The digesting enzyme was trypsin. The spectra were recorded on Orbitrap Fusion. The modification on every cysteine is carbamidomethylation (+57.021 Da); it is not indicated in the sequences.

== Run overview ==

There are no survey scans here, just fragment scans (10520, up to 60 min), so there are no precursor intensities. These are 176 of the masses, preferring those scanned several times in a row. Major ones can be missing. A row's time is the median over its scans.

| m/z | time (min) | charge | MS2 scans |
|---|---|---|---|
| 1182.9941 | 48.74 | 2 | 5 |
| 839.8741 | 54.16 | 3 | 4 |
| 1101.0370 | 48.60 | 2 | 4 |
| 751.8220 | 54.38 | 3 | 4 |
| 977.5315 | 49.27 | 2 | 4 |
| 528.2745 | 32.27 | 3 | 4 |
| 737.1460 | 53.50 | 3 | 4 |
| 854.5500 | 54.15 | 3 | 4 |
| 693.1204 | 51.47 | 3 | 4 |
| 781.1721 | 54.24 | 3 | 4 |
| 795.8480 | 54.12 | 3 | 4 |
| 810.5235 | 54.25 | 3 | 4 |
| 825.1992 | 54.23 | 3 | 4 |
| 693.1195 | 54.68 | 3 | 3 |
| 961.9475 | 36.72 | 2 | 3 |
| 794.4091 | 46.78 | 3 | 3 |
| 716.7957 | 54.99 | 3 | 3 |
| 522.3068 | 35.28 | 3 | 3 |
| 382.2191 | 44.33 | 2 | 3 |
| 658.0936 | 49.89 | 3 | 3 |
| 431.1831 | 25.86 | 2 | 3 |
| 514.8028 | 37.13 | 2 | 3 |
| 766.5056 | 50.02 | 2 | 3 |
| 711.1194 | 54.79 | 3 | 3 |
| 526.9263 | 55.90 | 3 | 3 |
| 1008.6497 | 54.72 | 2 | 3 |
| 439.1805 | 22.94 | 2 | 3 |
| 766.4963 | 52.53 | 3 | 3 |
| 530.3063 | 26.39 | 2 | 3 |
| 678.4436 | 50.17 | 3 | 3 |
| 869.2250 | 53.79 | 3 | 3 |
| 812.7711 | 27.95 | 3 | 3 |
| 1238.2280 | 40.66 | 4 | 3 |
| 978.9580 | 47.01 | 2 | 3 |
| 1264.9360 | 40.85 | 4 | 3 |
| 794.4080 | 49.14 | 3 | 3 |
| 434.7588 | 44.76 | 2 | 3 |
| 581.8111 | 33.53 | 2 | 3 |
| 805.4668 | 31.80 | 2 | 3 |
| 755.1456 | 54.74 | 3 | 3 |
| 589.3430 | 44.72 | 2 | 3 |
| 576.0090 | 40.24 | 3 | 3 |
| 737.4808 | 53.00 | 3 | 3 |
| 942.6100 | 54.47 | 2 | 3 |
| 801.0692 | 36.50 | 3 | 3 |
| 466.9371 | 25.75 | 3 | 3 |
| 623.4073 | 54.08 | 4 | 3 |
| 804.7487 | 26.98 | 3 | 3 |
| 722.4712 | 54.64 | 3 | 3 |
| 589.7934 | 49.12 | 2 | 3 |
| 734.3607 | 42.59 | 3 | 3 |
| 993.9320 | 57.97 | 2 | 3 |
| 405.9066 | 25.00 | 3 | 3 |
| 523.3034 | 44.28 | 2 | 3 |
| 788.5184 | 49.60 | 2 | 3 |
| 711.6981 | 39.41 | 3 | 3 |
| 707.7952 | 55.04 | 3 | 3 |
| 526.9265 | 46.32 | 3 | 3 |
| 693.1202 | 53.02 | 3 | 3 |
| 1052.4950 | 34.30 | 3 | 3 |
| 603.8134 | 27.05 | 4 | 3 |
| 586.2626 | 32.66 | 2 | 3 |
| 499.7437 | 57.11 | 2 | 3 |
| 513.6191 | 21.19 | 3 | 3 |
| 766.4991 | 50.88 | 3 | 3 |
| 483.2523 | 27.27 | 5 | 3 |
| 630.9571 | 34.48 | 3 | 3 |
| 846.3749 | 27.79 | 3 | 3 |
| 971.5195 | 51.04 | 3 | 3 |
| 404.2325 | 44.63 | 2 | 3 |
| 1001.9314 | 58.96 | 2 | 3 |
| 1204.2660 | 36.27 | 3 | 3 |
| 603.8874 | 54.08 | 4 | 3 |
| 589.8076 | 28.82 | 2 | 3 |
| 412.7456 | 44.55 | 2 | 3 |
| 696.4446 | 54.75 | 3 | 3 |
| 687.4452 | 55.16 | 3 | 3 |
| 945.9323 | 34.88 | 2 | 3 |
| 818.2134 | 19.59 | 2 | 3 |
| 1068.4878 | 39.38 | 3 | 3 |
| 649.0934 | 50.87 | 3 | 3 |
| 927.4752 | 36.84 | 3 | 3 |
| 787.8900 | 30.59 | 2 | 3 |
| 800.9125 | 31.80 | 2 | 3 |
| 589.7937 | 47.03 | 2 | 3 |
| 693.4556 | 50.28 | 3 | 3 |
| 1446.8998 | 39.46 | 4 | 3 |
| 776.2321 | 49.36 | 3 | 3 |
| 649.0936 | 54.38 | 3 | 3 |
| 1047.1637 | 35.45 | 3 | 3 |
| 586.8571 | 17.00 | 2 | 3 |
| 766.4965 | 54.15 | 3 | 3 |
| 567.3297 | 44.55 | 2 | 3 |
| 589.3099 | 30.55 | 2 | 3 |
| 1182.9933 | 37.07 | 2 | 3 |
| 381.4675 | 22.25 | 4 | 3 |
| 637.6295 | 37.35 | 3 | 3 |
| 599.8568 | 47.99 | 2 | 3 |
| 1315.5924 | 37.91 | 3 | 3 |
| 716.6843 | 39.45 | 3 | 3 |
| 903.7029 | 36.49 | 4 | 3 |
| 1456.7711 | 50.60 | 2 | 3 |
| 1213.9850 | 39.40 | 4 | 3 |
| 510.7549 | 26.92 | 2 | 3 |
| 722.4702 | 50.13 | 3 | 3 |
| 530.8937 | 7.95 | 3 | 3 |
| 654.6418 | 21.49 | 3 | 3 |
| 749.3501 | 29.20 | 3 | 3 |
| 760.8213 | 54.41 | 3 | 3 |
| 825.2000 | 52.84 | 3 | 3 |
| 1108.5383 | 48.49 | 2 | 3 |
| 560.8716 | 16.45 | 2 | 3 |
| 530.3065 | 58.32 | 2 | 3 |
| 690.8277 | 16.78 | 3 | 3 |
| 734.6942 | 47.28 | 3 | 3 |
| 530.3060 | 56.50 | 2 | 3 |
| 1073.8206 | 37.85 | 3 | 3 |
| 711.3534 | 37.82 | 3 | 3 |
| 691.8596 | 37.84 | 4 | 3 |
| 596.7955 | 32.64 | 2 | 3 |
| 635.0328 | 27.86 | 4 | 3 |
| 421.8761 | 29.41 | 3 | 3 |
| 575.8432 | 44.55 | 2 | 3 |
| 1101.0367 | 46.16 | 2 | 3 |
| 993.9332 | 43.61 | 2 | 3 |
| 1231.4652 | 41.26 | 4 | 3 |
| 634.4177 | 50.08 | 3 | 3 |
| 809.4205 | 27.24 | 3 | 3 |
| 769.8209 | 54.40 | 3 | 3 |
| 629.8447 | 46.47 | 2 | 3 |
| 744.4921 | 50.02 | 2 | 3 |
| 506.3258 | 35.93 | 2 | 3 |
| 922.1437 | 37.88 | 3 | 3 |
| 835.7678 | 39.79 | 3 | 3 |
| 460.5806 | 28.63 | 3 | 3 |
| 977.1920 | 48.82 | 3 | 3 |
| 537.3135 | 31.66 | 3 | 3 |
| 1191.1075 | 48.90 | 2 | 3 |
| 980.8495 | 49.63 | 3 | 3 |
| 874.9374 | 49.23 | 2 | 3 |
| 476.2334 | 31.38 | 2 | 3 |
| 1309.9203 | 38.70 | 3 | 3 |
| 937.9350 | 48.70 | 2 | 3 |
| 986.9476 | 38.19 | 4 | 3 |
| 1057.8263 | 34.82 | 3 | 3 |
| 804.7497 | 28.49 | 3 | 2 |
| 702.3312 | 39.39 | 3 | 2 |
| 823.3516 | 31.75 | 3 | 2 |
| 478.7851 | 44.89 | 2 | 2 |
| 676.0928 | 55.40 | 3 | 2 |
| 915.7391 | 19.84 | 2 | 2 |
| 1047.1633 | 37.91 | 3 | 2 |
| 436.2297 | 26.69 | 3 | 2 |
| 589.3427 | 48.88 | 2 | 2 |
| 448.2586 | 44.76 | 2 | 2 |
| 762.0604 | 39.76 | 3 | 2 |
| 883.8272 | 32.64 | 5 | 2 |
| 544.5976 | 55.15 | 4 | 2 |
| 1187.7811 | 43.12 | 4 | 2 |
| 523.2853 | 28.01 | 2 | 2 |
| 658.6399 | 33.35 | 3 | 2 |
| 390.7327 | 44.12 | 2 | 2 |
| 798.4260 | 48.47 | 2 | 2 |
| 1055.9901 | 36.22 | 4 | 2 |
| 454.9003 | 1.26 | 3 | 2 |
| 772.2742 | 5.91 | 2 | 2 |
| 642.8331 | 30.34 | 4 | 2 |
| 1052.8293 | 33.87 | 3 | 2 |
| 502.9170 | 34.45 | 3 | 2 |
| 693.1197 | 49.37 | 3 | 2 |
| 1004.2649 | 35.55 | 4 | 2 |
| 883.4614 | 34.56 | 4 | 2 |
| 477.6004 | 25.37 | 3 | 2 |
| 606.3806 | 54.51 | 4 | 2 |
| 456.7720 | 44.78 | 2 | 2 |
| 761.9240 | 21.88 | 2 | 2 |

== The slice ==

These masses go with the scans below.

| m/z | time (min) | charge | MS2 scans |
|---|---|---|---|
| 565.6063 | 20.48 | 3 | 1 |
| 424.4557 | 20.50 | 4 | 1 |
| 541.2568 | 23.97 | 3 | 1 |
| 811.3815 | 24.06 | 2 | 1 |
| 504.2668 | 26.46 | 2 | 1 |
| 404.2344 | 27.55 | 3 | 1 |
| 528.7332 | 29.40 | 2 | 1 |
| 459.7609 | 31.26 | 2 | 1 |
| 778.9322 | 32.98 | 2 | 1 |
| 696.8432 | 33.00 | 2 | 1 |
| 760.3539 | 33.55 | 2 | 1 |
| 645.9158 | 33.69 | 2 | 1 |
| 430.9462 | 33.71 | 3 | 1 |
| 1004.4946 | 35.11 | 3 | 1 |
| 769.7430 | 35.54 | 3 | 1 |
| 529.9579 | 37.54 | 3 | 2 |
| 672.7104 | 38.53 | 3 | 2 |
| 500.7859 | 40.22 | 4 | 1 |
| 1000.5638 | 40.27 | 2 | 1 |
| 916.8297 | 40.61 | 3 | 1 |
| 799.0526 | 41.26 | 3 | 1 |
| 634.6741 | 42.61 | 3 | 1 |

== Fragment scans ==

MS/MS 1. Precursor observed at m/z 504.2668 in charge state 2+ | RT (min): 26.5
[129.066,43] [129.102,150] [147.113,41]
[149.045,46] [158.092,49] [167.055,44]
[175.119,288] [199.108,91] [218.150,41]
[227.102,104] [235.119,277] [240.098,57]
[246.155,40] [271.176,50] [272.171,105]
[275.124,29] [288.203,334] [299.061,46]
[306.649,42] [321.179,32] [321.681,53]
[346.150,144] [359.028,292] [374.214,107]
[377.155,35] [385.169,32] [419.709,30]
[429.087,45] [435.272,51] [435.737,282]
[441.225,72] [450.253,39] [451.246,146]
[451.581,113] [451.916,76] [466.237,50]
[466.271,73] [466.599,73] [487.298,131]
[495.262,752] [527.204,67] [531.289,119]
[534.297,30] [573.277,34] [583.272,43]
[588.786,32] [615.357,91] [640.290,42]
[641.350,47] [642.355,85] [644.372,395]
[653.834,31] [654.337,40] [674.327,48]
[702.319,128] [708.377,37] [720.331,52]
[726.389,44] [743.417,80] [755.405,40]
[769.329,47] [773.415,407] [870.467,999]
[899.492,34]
Assigned peaks: 175.119 y1 | 288.203 y2 | 531.289 y4 | 644.372 y5 | 773.415 y6 | 870.467 y7 | 435.737 y7(2+) | 235.119 b2 | 720.331 b6 | 158.092 y1-NH3 | 271.176 y2-NH3 | 755.405 y6-H2O | 346.150 b3-H2O | 573.277 b5-H2O | 702.319 b6-H2O | 495.262 prec-H2O(2+) | 199.108 int PE-CO | 227.102 int PE | 583.272 int PEINE
Sequence: HPEINELR
Estimated confidence: almost certain

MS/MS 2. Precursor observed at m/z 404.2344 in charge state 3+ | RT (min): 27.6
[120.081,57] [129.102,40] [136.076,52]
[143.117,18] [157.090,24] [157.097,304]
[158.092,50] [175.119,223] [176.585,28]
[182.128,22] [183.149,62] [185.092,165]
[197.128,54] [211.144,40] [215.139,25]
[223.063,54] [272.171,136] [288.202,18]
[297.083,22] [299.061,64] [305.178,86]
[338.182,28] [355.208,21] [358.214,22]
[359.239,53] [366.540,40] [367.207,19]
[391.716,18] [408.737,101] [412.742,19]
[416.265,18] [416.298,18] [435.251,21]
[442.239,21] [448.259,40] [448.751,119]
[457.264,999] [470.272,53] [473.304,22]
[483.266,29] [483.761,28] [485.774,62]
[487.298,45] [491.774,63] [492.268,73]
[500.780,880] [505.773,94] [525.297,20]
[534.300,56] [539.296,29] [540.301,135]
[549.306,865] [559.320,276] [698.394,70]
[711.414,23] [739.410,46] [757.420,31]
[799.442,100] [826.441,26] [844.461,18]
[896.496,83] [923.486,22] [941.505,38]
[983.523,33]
Assigned peaks: 175.119 y1 | 559.320 y5 | 358.214 y6(2+) | 408.737 y7(2+) | 457.264 y8(2+) | 305.178 y8(3+) | 500.780 y9(2+) | 549.306 y10(2+) | 366.540 y10(3+) | 211.144 b2 | 158.092 y1-NH3 | 698.394 y6-NH3 | 799.442 y7-NH3 | 896.496 y8-NH3 | 448.259 y8-H2O(2+) | 448.751 y8-NH3(2+) | 983.523 y9-NH3 | 491.774 y9-H2O(2+) | 492.268 y9-NH3(2+) | 540.301 y10-H2O(2+) | 183.149 a2 | 157.097 int PS-CO | 185.092 int PS | 355.208 int PTR | 442.239 int SPTR | 539.296 int PSPTR
Sequence: IPSPTRPSLSR
Estimated confidence: almost certain

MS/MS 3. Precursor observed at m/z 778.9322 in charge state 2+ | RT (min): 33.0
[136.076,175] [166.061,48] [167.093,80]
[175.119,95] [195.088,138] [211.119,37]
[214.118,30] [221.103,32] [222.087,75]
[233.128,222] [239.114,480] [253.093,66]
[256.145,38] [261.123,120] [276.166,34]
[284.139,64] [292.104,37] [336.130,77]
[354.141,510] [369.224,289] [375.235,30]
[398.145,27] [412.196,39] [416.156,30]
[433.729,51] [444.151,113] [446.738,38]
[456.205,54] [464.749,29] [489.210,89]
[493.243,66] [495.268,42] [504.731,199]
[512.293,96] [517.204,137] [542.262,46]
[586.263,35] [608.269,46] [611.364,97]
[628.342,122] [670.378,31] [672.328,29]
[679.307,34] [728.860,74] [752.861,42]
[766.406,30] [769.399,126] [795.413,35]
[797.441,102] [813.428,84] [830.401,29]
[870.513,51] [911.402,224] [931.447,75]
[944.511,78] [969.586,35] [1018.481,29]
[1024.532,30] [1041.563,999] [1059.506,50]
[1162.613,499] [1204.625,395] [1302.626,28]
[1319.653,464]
Assigned peaks: 175.119 y1 | 870.513 y7 | 969.586 y8 | 1024.532 b9-H2O
Sequence: MVQTQVQQVQVLR
Estimated confidence: about even
Probably mixed in: VNPWQTSDPEQVR/2 at m/z 778.38, with 214.118 b2 | 628.342 y5 | 830.401 y7 | 931.447 y8 | 1059.506 y9

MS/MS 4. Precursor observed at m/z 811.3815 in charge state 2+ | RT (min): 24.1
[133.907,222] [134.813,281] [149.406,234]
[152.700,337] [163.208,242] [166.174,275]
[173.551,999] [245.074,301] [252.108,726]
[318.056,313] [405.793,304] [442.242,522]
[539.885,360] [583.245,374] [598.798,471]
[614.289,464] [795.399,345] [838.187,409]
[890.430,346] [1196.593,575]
Assigned peaks: 442.242 y4 | 614.289 y6 | 1196.593 y12 | 598.798 y12(2+) | 252.108 b2
Sequence: HNSSPDTGLVGDHASK
Estimated confidence: highly likely

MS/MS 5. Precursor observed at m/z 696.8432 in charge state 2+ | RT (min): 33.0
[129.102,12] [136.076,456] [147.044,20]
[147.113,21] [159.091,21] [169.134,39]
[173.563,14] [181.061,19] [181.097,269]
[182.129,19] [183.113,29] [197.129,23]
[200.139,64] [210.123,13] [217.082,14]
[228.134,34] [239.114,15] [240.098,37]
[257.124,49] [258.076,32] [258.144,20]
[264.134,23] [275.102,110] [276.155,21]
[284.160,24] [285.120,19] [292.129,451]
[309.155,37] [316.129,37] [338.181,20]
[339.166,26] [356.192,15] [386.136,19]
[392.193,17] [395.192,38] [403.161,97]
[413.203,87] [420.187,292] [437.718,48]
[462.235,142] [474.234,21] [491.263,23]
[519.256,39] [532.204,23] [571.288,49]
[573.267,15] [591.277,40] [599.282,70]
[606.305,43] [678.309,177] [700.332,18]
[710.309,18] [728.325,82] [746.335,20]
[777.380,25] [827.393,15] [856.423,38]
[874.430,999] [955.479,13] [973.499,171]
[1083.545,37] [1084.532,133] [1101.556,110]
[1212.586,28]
Assigned peaks: 147.113 y1 | 276.155 y2 | 462.235 y3 | 591.277 y4 | 678.309 y5 | 777.380 y6 | 874.430 y7 | 437.718 y7(2+) | 973.499 y8 | 1101.556 y9 | 292.129 b2 | 420.187 b3 | 519.256 b4 | 129.102 y1-H2O | 258.144 y2-H2O | 573.267 y4-H2O | 856.423 y7-H2O | 1083.545 y9-H2O | 1084.532 y9-NH3 | 1212.586 y10-NH3 | 606.305 y10-H2O(2+) | 275.102 b2-NH3 | 403.161 b3-NH3 | 599.282 b5-NH3 | 264.134 a2 | 392.193 a3 | 491.263 a4 | 169.134 int VP-CO | 197.129 int VP | 200.139 int QV-CO | 217.082 int SE | 228.134 int QV | 257.124 int QQ | 284.160 int PVS | 316.129 int EW | 356.192 int QQV | 413.203 int PVSE | 532.204 int SEWE | 728.325 int PVSEWE | 136.076 Y immonium | 159.091 W immonium
Sequence: YQQVPVSEWEK
Estimated confidence: almost certain

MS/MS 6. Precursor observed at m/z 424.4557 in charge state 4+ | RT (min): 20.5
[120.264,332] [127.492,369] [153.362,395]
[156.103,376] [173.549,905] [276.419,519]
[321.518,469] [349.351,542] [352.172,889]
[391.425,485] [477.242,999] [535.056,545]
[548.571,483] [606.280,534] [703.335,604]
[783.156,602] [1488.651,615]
Assigned peaks: 477.242 y4 | 606.280 y5 | 703.335 y6 | 352.172 y6(2+)
Sequence: KMNSHEKHPETNSR
Estimated confidence: about even

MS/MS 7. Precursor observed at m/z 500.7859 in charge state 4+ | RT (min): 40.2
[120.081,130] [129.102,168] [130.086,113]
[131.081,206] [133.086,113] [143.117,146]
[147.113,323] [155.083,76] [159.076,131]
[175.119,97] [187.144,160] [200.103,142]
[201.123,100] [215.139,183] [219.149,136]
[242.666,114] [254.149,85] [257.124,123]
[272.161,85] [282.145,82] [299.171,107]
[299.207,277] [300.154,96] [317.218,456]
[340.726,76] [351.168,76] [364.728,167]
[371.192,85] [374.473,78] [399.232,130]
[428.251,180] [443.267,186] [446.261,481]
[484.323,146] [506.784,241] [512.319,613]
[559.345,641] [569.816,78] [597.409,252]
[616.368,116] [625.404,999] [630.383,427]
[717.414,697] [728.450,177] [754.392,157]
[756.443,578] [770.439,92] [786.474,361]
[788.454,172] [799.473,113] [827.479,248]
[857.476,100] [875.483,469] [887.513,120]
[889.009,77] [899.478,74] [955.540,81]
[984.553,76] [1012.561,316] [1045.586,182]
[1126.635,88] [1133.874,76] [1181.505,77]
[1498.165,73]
Assigned peaks: 147.113 y1 | 317.218 y3 | 446.261 y4 | 559.345 y5 | 630.383 y6 | 717.414 y7 | 788.454 y8 | 875.483 y9 | 1045.586 y11 | 399.232 b3 | 512.319 b4 | 625.404 b5 | 756.443 b6 | 827.479 b7 | 955.540 b8 | 1012.561 b9 | 506.784 b9(2+) | 129.102 y1-H2O | 130.086 y1-NH3 | 299.207 y3-H2O | 428.251 y4-H2O | 770.439 y8-H2O | 857.476 y9-H2O | 484.323 a4 | 597.409 a5 | 728.450 a6 | 131.081 int SA-CO | 159.076 int SA | 200.103 int AQ | 201.123 int LS | 254.149 int LSA-H2O | 257.124 int AQG | 272.161 int LSA | 282.145 int LEG-H2O | 299.171 int QGL | 300.154 int LEG | 371.192 int ALEG
Sequence: LRELLMAQGLSASALEGLK
Estimated confidence: almost certain

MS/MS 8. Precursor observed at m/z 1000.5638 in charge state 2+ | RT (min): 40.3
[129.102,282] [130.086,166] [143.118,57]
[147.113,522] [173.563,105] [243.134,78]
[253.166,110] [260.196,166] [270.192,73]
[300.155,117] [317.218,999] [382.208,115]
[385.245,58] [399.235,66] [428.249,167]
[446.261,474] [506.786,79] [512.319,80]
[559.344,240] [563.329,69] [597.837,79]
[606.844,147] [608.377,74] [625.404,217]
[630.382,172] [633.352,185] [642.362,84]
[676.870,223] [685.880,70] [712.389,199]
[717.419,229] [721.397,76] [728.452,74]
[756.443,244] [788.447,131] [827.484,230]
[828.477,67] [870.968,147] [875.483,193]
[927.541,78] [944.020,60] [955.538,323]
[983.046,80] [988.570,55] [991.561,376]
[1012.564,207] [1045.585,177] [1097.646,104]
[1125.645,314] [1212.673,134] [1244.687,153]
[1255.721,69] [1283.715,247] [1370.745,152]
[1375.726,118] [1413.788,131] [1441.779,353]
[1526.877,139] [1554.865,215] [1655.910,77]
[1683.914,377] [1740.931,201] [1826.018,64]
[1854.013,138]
Same neutral mass as scan 7, at another charge and at about the same time. The peaks in common include scan 7's y3, y4, y5, y6, y7, y8, y9 and y11.
Assigned peaks: 147.113 y1 | 260.196 y2 | 317.218 y3 | 446.261 y4 | 559.344 y5 | 630.382 y6 | 717.419 y7 | 788.447 y8 | 875.483 y9 | 988.570 y10 | 1045.585 y11 | 1244.687 y13 | 1375.726 y14 | 944.020 y18(2+) | 270.192 b2 | 399.235 b3 | 512.319 b4 | 625.404 b5 | 756.443 b6 | 827.484 b7 | 955.538 b8 | 1012.564 b9 | 506.786 b9(2+) | 1125.645 b10 | 563.329 b10(2+) | 1212.673 b11 | 606.844 b11(2+) | 1283.715 b12 | 642.362 b12(2+) | 1370.745 b13 | 685.880 b13(2+) | 1441.779 b14 | 721.397 b14(2+) | 1554.865 b15 | 1683.914 b16 | 1740.931 b17 | 870.968 b17(2+) | 1854.013 b18 | 129.102 y1-H2O | 130.086 y1-NH3 | 428.249 y4-H2O | 253.166 b2-NH3 | 382.208 b3-NH3 | 608.377 b5-NH3 | 597.837 b11-H2O(2+) | 633.352 b12-H2O(2+) | 676.870 b13-H2O(2+) | 712.389 b14-H2O(2+) | 728.452 a6 | 927.541 a8 | 1097.646 a10 | 1255.721 a12 | 1413.788 a14 | 1526.877 a15 | 1655.910 a16 | 1826.018 a18 | 991.561 prec-H2O(2+) | 243.134 int EL | 300.155 int LEG
Sequence: LRELLMAQGLSASALEGLK
Estimated confidence: almost certain

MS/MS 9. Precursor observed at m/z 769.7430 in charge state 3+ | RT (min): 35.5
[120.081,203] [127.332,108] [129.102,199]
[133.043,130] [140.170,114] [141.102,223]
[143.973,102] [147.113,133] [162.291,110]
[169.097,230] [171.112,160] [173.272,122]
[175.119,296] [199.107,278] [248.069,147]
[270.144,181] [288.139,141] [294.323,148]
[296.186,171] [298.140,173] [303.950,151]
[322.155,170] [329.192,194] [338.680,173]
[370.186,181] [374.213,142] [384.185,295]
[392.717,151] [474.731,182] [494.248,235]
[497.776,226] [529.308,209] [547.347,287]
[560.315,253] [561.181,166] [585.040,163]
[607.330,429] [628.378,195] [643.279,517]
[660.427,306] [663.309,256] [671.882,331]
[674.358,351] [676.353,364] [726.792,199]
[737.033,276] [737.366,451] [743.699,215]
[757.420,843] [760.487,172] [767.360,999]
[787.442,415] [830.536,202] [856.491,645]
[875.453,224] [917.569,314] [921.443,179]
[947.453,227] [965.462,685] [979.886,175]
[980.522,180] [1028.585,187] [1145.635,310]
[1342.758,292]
Assigned peaks: 147.113 y1 | 547.347 y5 | 660.427 y6 | 830.536 y8 | 917.569 y9 | 1342.758 y13 | 671.882 y13(2+) | 494.248 b4 | 607.330 b5 | 767.360 b6 | 384.185 b6(2+) | 965.462 b8 | 129.102 y1-H2O | 947.453 b8-H2O | 270.144 int TPA | 298.140 int PAE | 133.043 C(cam) immonium
Sequence: RHAELCPTPAEQSAVLSLVTK
Estimated confidence: highly likely

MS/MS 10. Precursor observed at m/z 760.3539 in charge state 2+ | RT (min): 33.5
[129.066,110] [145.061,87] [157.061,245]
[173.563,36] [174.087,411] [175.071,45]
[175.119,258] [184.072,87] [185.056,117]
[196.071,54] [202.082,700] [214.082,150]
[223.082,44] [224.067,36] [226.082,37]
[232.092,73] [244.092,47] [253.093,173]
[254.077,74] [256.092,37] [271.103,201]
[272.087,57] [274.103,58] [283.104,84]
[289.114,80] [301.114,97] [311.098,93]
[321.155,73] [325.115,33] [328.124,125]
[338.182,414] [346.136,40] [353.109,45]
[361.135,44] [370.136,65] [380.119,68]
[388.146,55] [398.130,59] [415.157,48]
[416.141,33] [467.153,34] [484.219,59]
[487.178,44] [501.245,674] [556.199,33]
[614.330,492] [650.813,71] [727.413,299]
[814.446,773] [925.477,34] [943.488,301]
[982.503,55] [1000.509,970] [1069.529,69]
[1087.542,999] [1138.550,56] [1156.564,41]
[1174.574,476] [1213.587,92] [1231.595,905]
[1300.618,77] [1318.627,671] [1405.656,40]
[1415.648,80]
Assigned peaks: 175.119 y1 | 338.182 y2 | 501.245 y3 | 614.330 y4 | 727.413 y5 | 814.446 y6 | 943.488 y7 | 1000.509 y8 | 1087.542 y9 | 1174.574 y10 | 1231.595 y11 | 1318.627 y12 | 1405.656 y13 | 202.082 b2 | 289.114 b3 | 346.136 b4 | 321.155 y2-NH3 | 484.219 y3-NH3 | 925.477 y7-H2O | 982.503 y8-H2O | 1069.529 y9-H2O | 1156.564 y10-H2O | 1213.587 y11-H2O | 1300.618 y12-H2O | 650.813 y12-H2O(2+) | 184.072 b2-H2O | 185.056 b2-NH3 | 271.103 b3-H2O | 272.087 b3-NH3 | 328.124 b4-H2O | 415.157 b5-H2O | 416.141 b5-NH3 | 174.087 a2 | 145.061 int SG | 157.061 int SS-H2O | 175.071 int SS | 214.082 int SSG-H2O | 232.092 int SSG | 256.092 int SGE-H2O | 274.103 int SGE | 361.135 int SSGE
Sequence: NSSGSSGESLLYYR
Estimated confidence: almost certain

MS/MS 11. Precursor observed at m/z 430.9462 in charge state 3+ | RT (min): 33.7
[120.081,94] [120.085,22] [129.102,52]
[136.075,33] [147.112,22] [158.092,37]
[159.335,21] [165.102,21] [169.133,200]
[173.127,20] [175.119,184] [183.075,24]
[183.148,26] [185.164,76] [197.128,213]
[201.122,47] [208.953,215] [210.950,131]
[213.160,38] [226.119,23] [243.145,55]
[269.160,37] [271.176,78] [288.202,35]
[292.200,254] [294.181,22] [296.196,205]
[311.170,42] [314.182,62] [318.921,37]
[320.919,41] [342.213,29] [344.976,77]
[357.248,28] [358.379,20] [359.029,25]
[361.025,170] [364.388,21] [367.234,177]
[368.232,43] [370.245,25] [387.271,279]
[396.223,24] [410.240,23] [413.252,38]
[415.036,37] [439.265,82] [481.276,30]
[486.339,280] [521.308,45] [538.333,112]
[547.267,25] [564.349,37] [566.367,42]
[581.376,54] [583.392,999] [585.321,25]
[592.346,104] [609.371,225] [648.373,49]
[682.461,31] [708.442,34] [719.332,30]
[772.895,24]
Assigned peaks: 175.119 y1 | 288.202 y2 | 387.271 y3 | 486.339 y4 | 583.392 y5 | 292.200 y5(2+) | 682.461 y6 | 243.145 b2 | 439.265 b4 | 538.333 b5 | 609.371 b6 | 708.442 b7 | 158.092 y1-NH3 | 271.176 y2-NH3 | 370.245 y3-NH3 | 566.367 y5-NH3 | 226.119 b2-NH3 | 521.308 b5-NH3 | 592.346 b6-NH3 | 581.376 a6 | 169.133 int PV-CO | 185.164 int VL-CO | 197.128 int PV | 213.160 int VL | 296.196 int PVV | 311.170 int NPV | 367.234 int PVVA | 410.240 int NPVV
Sequence: KNPVVAVPVVLR
Estimated confidence: almost certain

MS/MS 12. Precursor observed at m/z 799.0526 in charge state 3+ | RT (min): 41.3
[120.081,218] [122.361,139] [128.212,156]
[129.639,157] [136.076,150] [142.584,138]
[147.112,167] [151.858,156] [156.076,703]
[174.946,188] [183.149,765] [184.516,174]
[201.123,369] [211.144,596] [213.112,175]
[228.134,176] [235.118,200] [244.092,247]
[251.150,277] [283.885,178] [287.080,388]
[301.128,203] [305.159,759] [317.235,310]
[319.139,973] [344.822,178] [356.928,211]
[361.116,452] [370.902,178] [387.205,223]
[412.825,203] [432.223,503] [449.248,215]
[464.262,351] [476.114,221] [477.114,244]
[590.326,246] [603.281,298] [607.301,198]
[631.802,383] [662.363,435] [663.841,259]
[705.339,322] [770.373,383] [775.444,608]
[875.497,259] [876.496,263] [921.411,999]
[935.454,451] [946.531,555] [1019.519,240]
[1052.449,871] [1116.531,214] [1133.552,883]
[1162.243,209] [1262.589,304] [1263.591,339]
Assigned peaks: 156.076 y1 | 319.139 y2 | 432.223 y3 | 705.339 y5 | 921.411 y7 | 1052.449 y8 | 1262.589 y10 | 631.802 y10(2+) | 449.248 b4 | 662.363 b6 | 775.444 b7 | 1133.552 b10 | 301.128 y2-H2O | 1116.531 b10-NH3 | 607.301 b11-NH3(2+) | 663.841 b12-NH3(2+) | 183.149 int PL-CO | 211.144 int PL | 228.134 int NL | 235.118 int PH | 244.092 int NE | 251.150 int HL | 387.205 int CLL | 464.262 int HLVN | 136.076 Y immonium | 1263.591 y10 13C
Sequence: TPHLVNLNEDPLMSECLLYH
Estimated confidence: almost certain

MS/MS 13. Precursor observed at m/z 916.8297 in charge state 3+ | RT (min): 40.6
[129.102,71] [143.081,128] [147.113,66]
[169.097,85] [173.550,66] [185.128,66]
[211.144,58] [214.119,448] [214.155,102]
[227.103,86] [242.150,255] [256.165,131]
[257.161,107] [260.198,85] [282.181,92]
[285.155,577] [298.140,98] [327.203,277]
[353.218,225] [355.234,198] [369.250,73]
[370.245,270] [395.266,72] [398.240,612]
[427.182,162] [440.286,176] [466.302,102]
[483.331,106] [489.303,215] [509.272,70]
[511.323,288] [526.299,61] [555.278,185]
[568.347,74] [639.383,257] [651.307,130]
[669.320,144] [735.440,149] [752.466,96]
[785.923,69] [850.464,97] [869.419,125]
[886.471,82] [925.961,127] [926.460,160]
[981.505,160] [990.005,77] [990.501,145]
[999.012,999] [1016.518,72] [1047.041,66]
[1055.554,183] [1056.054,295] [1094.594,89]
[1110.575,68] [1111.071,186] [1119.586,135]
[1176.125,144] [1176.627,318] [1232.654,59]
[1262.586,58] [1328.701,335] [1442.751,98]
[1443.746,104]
Assigned peaks: 147.113 y1 | 260.198 y2 | 489.303 y4 | 735.440 y6 | 850.464 y7 | 981.505 y8 | 1094.594 y9 | 1328.701 y11 | 1442.751 y12 | 785.923 y13(2+) | 999.012 y17(2+) | 1055.554 y18(2+) | 1119.586 y19(2+) | 1176.125 y20(2+) | 143.081 b2 | 214.119 b3 | 285.155 b4 | 398.240 b5 | 511.323 b6 | 639.383 b7 | 752.466 b8 | 129.102 y1-H2O | 370.245 y3-H2O | 990.005 y17-H2O(2+) | 990.501 y17-NH3(2+) | 1047.041 y18-NH3(2+) | 1110.575 y19-H2O(2+) | 1111.071 y19-NH3(2+) | 257.161 a4 | 483.331 a6 | 185.128 int AL | 211.144 int IP | 214.155 int LQ-CO | 227.103 int PE | 242.150 int LQ | 256.165 int AAL | 298.140 int PEA | 327.203 int AAAL | 355.234 int LLQ | 369.250 int AALL | 427.182 int PEAE | 555.278 int PEAEK | 669.320 int PEAEKN | 1056.054 y18(2+) 13C | 1176.627 y20(2+) 13C | 1443.746 y12 13C
Sequence: AAAALLQIPEAEKNPHLMDFVTQIK
Estimated confidence: almost certain

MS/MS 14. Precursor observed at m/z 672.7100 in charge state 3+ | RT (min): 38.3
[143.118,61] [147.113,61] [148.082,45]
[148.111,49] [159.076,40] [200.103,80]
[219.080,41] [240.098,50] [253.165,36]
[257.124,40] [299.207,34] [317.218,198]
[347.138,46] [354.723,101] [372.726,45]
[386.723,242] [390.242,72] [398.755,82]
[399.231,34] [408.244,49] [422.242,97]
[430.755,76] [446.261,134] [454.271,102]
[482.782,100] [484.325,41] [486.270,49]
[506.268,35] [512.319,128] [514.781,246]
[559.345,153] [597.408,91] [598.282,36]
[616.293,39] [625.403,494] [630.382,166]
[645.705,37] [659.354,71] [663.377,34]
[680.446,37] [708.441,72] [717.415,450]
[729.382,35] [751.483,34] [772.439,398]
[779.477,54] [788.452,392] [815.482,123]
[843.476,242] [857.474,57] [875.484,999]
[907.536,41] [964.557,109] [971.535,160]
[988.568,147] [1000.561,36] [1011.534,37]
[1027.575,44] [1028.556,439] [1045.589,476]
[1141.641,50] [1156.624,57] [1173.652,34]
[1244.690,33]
Relative to scan 7, the neutral mass is about 15.99 Da heavier. Shared peaks include that scan's y3, y4, y5, y6, y7, y8, y9 and y11. Moved by the same mass, divided by the ion's charge: that scan's b6 to 772.439, b7 to 843.476, b8 to 971.535, b9 to 1028.556, b9(2+) to 514.781.
Assigned peaks: 147.113 y1 | 317.218 y3 | 446.261 y4 | 559.345 y5 | 630.382 y6 | 717.415 y7 | 788.452 y8 | 875.484 y9 | 988.568 y10 | 1045.589 y11 | 1173.652 y12 | 1244.690 y13 | 399.231 b3 | 512.319 b4 | 625.403 b5 | 772.439 b6 | 386.723 b6(2+) | 843.476 b7 | 422.242 b7(2+) | 971.535 b8 | 486.270 b8(2+) | 1028.556 b9 | 514.781 b9(2+) | 1141.641 b10 | 299.207 y3-H2O | 857.474 y9-H2O | 1027.575 y11-H2O | 1156.624 y12-NH3 | 253.165 b2-NH3 | 708.441 b6-CH4SO | 779.477 b7-CH4SO | 907.536 b8-CH4SO | 964.557 b9-CH4SO | 1011.534 b9-NH3 | 506.268 b9-NH3(2+) | 484.325 a4 | 597.408 a5 | 815.482 a7 | 1000.561 a9 | 159.076 int SA | 200.103 int AQ | 219.080 int M[Oxidation]A | 257.124 int AQG | 347.138 int M[Oxidation]AQ
Sequence: LRELLM[Oxidation]AQGLSASALEGLK
Estimated confidence: almost certain

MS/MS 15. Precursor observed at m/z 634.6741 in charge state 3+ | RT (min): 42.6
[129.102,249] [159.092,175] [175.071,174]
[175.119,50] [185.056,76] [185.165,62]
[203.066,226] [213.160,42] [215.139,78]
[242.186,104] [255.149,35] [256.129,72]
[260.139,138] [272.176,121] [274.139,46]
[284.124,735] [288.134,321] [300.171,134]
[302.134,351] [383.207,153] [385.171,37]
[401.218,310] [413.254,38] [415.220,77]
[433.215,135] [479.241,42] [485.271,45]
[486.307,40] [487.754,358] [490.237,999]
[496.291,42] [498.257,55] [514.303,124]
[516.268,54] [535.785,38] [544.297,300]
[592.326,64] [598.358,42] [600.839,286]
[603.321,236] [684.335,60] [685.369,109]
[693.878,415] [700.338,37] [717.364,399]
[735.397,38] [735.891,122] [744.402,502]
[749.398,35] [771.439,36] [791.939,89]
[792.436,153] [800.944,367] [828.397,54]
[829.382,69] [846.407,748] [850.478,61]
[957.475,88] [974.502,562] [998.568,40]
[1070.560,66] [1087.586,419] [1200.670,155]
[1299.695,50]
Assigned peaks: 175.119 y1 | 433.215 y4 | 490.237 y5 | 603.321 y6 | 717.364 y7 | 846.407 y8 | 974.502 y9 | 487.754 y9(2+) | 1087.586 y10 | 544.297 y10(2+) | 1200.670 y11 | 600.839 y11(2+) | 693.878 y12(2+) | 744.402 y13(2+) | 800.944 y14(2+) | 850.478 y15(2+) | 203.066 b2 | 302.134 b3 | 415.220 b4 | 516.268 b5 | 1299.695 b11 | 735.397 b13(2+) | 700.338 y7-NH3 | 828.397 y8-H2O | 829.382 y8-NH3 | 957.475 y9-NH3 | 479.241 y9-NH3(2+) | 1070.560 y10-NH3 | 535.785 y10-NH3(2+) | 592.326 y11-NH3(2+) | 685.369 y12-NH3(2+) | 735.891 y13-NH3(2+) | 791.939 y14-H2O(2+) | 792.436 y14-NH3(2+) | 185.056 b2-H2O | 284.124 b3-H2O | 498.257 b5-H2O | 684.335 b6-H2O | 175.071 a2 | 274.139 a3 | 185.165 int VL-CO | 213.160 int VL | 215.139 int LT | 242.186 int LK | 260.139 int TW-CO | 272.176 int WL-CO | 288.134 int TW | 300.171 int WL | 383.207 int LTW-H2O | 401.218 int LTW | 413.254 int WLL | 485.271 int LKEN | 514.303 int LTWL | 159.092 W immonium
Sequence: DSVLTWLLKENLGGNSR
Estimated confidence: almost certain

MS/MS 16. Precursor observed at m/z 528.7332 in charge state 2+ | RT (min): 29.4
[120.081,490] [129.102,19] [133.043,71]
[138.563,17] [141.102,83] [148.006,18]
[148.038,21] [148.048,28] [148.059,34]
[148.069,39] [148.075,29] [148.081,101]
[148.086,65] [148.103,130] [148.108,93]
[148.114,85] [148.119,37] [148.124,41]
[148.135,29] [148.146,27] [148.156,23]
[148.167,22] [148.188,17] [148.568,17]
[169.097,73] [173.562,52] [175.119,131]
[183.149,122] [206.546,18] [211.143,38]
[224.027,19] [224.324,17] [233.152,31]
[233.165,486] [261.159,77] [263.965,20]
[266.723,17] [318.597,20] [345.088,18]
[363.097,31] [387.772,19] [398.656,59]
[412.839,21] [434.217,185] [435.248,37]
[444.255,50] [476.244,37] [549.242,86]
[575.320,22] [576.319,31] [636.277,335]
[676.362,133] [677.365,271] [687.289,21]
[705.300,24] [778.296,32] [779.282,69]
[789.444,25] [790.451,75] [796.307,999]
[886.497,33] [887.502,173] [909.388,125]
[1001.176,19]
Assigned peaks: 175.119 y1 | 434.217 y3 | 549.242 y4 | 636.277 y5 | 796.307 y6 | 398.656 y6(2+) | 909.388 y7 | 261.159 b2 | 778.296 y6-H2O | 779.282 y6-NH3 | 233.165 a2 | 345.088 int CSD-H2O | 363.097 int CSD | 120.081 F immonium | 133.043 C(cam) immonium
Sequence: FLCSDCVR
Estimated confidence: almost certain

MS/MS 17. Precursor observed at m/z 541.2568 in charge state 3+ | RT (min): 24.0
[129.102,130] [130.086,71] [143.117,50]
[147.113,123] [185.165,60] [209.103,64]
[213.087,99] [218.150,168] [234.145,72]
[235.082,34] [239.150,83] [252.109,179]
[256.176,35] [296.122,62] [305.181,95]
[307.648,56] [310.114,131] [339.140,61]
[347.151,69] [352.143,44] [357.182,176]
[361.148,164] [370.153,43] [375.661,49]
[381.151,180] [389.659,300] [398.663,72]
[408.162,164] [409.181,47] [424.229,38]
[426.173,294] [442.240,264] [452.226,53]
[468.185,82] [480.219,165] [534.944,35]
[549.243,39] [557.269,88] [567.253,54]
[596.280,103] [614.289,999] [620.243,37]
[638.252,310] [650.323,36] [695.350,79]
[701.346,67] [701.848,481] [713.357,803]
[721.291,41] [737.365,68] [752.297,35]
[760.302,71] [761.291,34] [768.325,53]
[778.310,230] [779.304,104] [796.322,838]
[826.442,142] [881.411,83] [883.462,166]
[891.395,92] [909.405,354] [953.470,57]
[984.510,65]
The same neutral mass as scan 4, in a different charge state and at about the same time. Recurring here: scan 4's b2, y4 and y6.
Assigned peaks: 147.113 y1 | 234.145 y2 | 305.181 y3 | 442.240 y4 | 557.269 y5 | 614.289 y6 | 307.648 y6(2+) | 713.357 y7 | 357.182 y7(2+) | 826.442 y8 | 883.462 y9 | 984.510 y10 | 252.109 b2 | 339.140 b3 | 426.173 b4 | 638.252 b6 | 370.153 b7(2+) | 796.322 b8 | 398.663 b8(2+) | 909.405 b9 | 129.102 y1-H2O | 130.086 y1-NH3 | 424.229 y4-H2O | 596.280 y6-H2O | 695.350 y7-H2O | 235.082 b2-NH3 | 408.162 b4-H2O | 620.243 b6-H2O | 721.291 b7-H2O | 361.148 b7-H2O(2+) | 778.310 b8-H2O | 389.659 b8-H2O(2+) | 891.395 b9-H2O | 768.325 a8 | 881.411 a9 | 209.103 int HA | 213.087 int PD | 310.114 int GDH | 381.151 int GDHA | 409.181 int VGDH
Sequence: HNSSPDTGLVGDHASK
Estimated confidence: almost certain

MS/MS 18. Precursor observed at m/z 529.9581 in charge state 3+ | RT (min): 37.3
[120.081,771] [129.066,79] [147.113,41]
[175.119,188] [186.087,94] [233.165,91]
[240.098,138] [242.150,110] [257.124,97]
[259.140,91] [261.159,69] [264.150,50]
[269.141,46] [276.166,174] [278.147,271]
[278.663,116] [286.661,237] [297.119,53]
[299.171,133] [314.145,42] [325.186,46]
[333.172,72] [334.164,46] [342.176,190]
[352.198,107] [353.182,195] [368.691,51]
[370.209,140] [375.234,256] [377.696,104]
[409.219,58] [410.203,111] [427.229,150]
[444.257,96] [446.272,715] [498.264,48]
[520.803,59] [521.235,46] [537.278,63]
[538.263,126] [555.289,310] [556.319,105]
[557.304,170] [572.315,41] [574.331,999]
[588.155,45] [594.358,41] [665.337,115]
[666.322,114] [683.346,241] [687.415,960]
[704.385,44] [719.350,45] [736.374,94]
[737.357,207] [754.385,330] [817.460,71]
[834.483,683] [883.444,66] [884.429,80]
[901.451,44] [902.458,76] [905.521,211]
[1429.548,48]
Assigned peaks: 175.119 y1 | 276.166 y2 | 375.234 y3 | 446.272 y4 | 574.331 y5 | 687.415 y6 | 834.483 y7 | 905.521 y8 | 257.124 b2 | 370.209 b3 | 427.229 b4 | 555.289 b5 | 683.346 b6 | 754.385 b7 | 901.451 b8 | 259.140 y2-NH3 | 556.319 y5-H2O | 557.304 y5-NH3 | 278.663 y5-H2O(2+) | 817.460 y7-NH3 | 444.257 y8-H2O(2+) | 572.315 y10-H2O(2+) | 240.098 b2-NH3 | 352.198 b3-H2O | 353.182 b3-NH3 | 409.219 b4-H2O | 410.203 b4-NH3 | 537.278 b5-H2O | 538.263 b5-NH3 | 665.337 b6-H2O | 666.322 b6-NH3 | 736.374 b7-H2O | 737.357 b7-NH3 | 883.444 b8-H2O | 884.429 b8-NH3 | 186.087 int GQ | 233.165 int FL-CO | 242.150 int QL | 261.159 int FL | 299.171 int QLG | 314.145 int GQQ | 120.081 F immonium
Sequence: QQLGQQAFLQAVTR
Estimated confidence: almost certain

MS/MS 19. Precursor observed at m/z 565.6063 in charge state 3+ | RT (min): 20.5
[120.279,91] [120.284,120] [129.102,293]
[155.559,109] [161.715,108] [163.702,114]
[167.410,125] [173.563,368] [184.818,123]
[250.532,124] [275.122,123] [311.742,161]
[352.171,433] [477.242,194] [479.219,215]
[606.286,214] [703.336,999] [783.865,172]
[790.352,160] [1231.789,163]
Assigned peaks: 477.242 y4 | 606.286 y5 | 703.336 y6 | 352.171 y6(2+) | 783.865 y13(2+)
Sequence: KMNSHEKHPETNSR
Estimated confidence: highly likely

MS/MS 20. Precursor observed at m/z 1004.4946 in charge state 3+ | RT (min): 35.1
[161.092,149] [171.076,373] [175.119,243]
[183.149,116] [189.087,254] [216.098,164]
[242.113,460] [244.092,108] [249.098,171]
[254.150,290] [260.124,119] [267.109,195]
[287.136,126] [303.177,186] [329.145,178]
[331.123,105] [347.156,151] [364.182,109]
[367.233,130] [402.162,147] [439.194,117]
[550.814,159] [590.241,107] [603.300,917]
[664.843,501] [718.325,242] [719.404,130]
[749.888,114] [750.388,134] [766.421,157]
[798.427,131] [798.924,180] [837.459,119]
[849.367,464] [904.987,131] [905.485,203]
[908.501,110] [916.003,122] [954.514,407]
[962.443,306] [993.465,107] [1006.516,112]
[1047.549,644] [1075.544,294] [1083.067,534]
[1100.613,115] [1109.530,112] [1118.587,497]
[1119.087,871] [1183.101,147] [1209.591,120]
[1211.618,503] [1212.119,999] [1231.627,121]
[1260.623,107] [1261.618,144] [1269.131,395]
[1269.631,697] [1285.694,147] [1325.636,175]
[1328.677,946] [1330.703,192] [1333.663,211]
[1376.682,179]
Assigned peaks: no ion series assigned
Sequence: no confident match

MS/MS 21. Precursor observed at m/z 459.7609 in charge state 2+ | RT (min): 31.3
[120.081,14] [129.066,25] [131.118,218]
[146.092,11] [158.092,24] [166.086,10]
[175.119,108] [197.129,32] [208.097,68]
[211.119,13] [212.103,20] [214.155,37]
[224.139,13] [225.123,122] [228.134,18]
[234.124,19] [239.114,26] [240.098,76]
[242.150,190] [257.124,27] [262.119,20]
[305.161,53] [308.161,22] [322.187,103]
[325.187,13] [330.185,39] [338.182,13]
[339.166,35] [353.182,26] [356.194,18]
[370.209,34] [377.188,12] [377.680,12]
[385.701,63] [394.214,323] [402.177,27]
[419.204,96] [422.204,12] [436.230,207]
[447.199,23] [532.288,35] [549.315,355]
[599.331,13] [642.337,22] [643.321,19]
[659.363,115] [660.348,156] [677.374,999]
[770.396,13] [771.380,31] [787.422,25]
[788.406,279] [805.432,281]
Assigned peaks: 175.119 y1 | 322.187 y2 | 436.230 y3 | 549.315 y4 | 677.374 y5 | 805.432 y6 | 242.150 b2 | 370.209 b3 | 158.092 y1-NH3 | 305.161 y2-NH3 | 419.204 y3-NH3 | 532.288 y4-NH3 | 660.348 y5-NH3 | 788.406 y6-NH3 | 224.139 b2-H2O | 225.123 b2-NH3 | 353.182 b3-NH3 | 214.155 a2 | 228.134 int LN | 234.124 int NF-CO | 257.124 int QQ | 262.119 int NF | 356.194 int QLN | 120.081 F immonium
Sequence: IQQLNFR
Estimated confidence: almost certain

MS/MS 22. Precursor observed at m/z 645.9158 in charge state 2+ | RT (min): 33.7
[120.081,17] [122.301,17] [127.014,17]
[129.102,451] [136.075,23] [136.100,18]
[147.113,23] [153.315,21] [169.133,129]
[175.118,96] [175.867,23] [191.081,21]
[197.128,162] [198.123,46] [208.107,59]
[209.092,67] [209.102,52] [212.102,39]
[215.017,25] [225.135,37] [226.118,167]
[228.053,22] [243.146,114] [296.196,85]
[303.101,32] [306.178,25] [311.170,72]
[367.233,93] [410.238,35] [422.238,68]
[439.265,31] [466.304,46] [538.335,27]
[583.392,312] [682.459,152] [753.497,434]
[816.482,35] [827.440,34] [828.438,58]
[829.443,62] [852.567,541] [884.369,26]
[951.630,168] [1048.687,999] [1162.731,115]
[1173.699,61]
The same neutral mass as scan 11, at another charge and at about the same time. Shared peaks include scan 11's b2, b4, b5, y1, y5 and y6.
Assigned peaks: 175.118 y1 | 583.392 y5 | 682.459 y6 | 753.497 y7 | 852.567 y8 | 951.630 y9 | 1048.687 y10 | 1162.731 y11 | 243.146 b2 | 439.265 b4 | 538.335 b5 | 225.135 b2-H2O | 226.118 b2-NH3 | 422.238 b4-NH3 | 169.133 int PV-CO | 197.128 int PV | 212.102 int NP | 296.196 int PVV | 311.170 int NPV | 367.233 int PVVA | 410.238 int NPVV | 466.304 int PVVAV
Sequence: KNPVVAVPVVLR
Estimated confidence: almost certain

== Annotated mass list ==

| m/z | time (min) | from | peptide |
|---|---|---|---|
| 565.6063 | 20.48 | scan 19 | KMNSHEKHPETNSR |
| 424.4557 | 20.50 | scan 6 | KMNSHEKHPETNSR (uncertain) |
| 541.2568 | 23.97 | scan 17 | HNSSPDTGLVGDHASK |
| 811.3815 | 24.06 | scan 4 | HNSSPDTGLVGDHASK |
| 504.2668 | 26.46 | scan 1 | HPEINELR |
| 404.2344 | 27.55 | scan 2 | IPSPTRPSLSR |
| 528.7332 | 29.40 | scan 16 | FLCSDCVR |
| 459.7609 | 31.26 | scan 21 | IQQLNFR |
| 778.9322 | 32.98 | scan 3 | MVQTQVQQVQVLR (uncertain) |
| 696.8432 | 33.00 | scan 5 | YQQVPVSEWEK |
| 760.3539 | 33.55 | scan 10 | NSSGSSGESLLYYR |
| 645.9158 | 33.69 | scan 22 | KNPVVAVPVVLR |
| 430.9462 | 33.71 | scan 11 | KNPVVAVPVVLR |
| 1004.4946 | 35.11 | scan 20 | unknown |
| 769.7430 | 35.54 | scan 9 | RHAELCPTPAEQSAVLSLVTK |
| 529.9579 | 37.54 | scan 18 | QQLGQQAFLQAVTR |
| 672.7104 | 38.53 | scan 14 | LRELLM[Oxidation]AQGLSASALEGLK |
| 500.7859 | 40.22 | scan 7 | LRELLMAQGLSASALEGLK |
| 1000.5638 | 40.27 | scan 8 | LRELLMAQGLSASALEGLK |
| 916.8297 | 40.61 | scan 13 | AAAALLQIPEAEKNPHLMDFVTQIK |
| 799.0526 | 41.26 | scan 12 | TPHLVNLNEDPLMSECLLYH |
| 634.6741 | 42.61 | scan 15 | DSVLTWLLKENLGGNSR |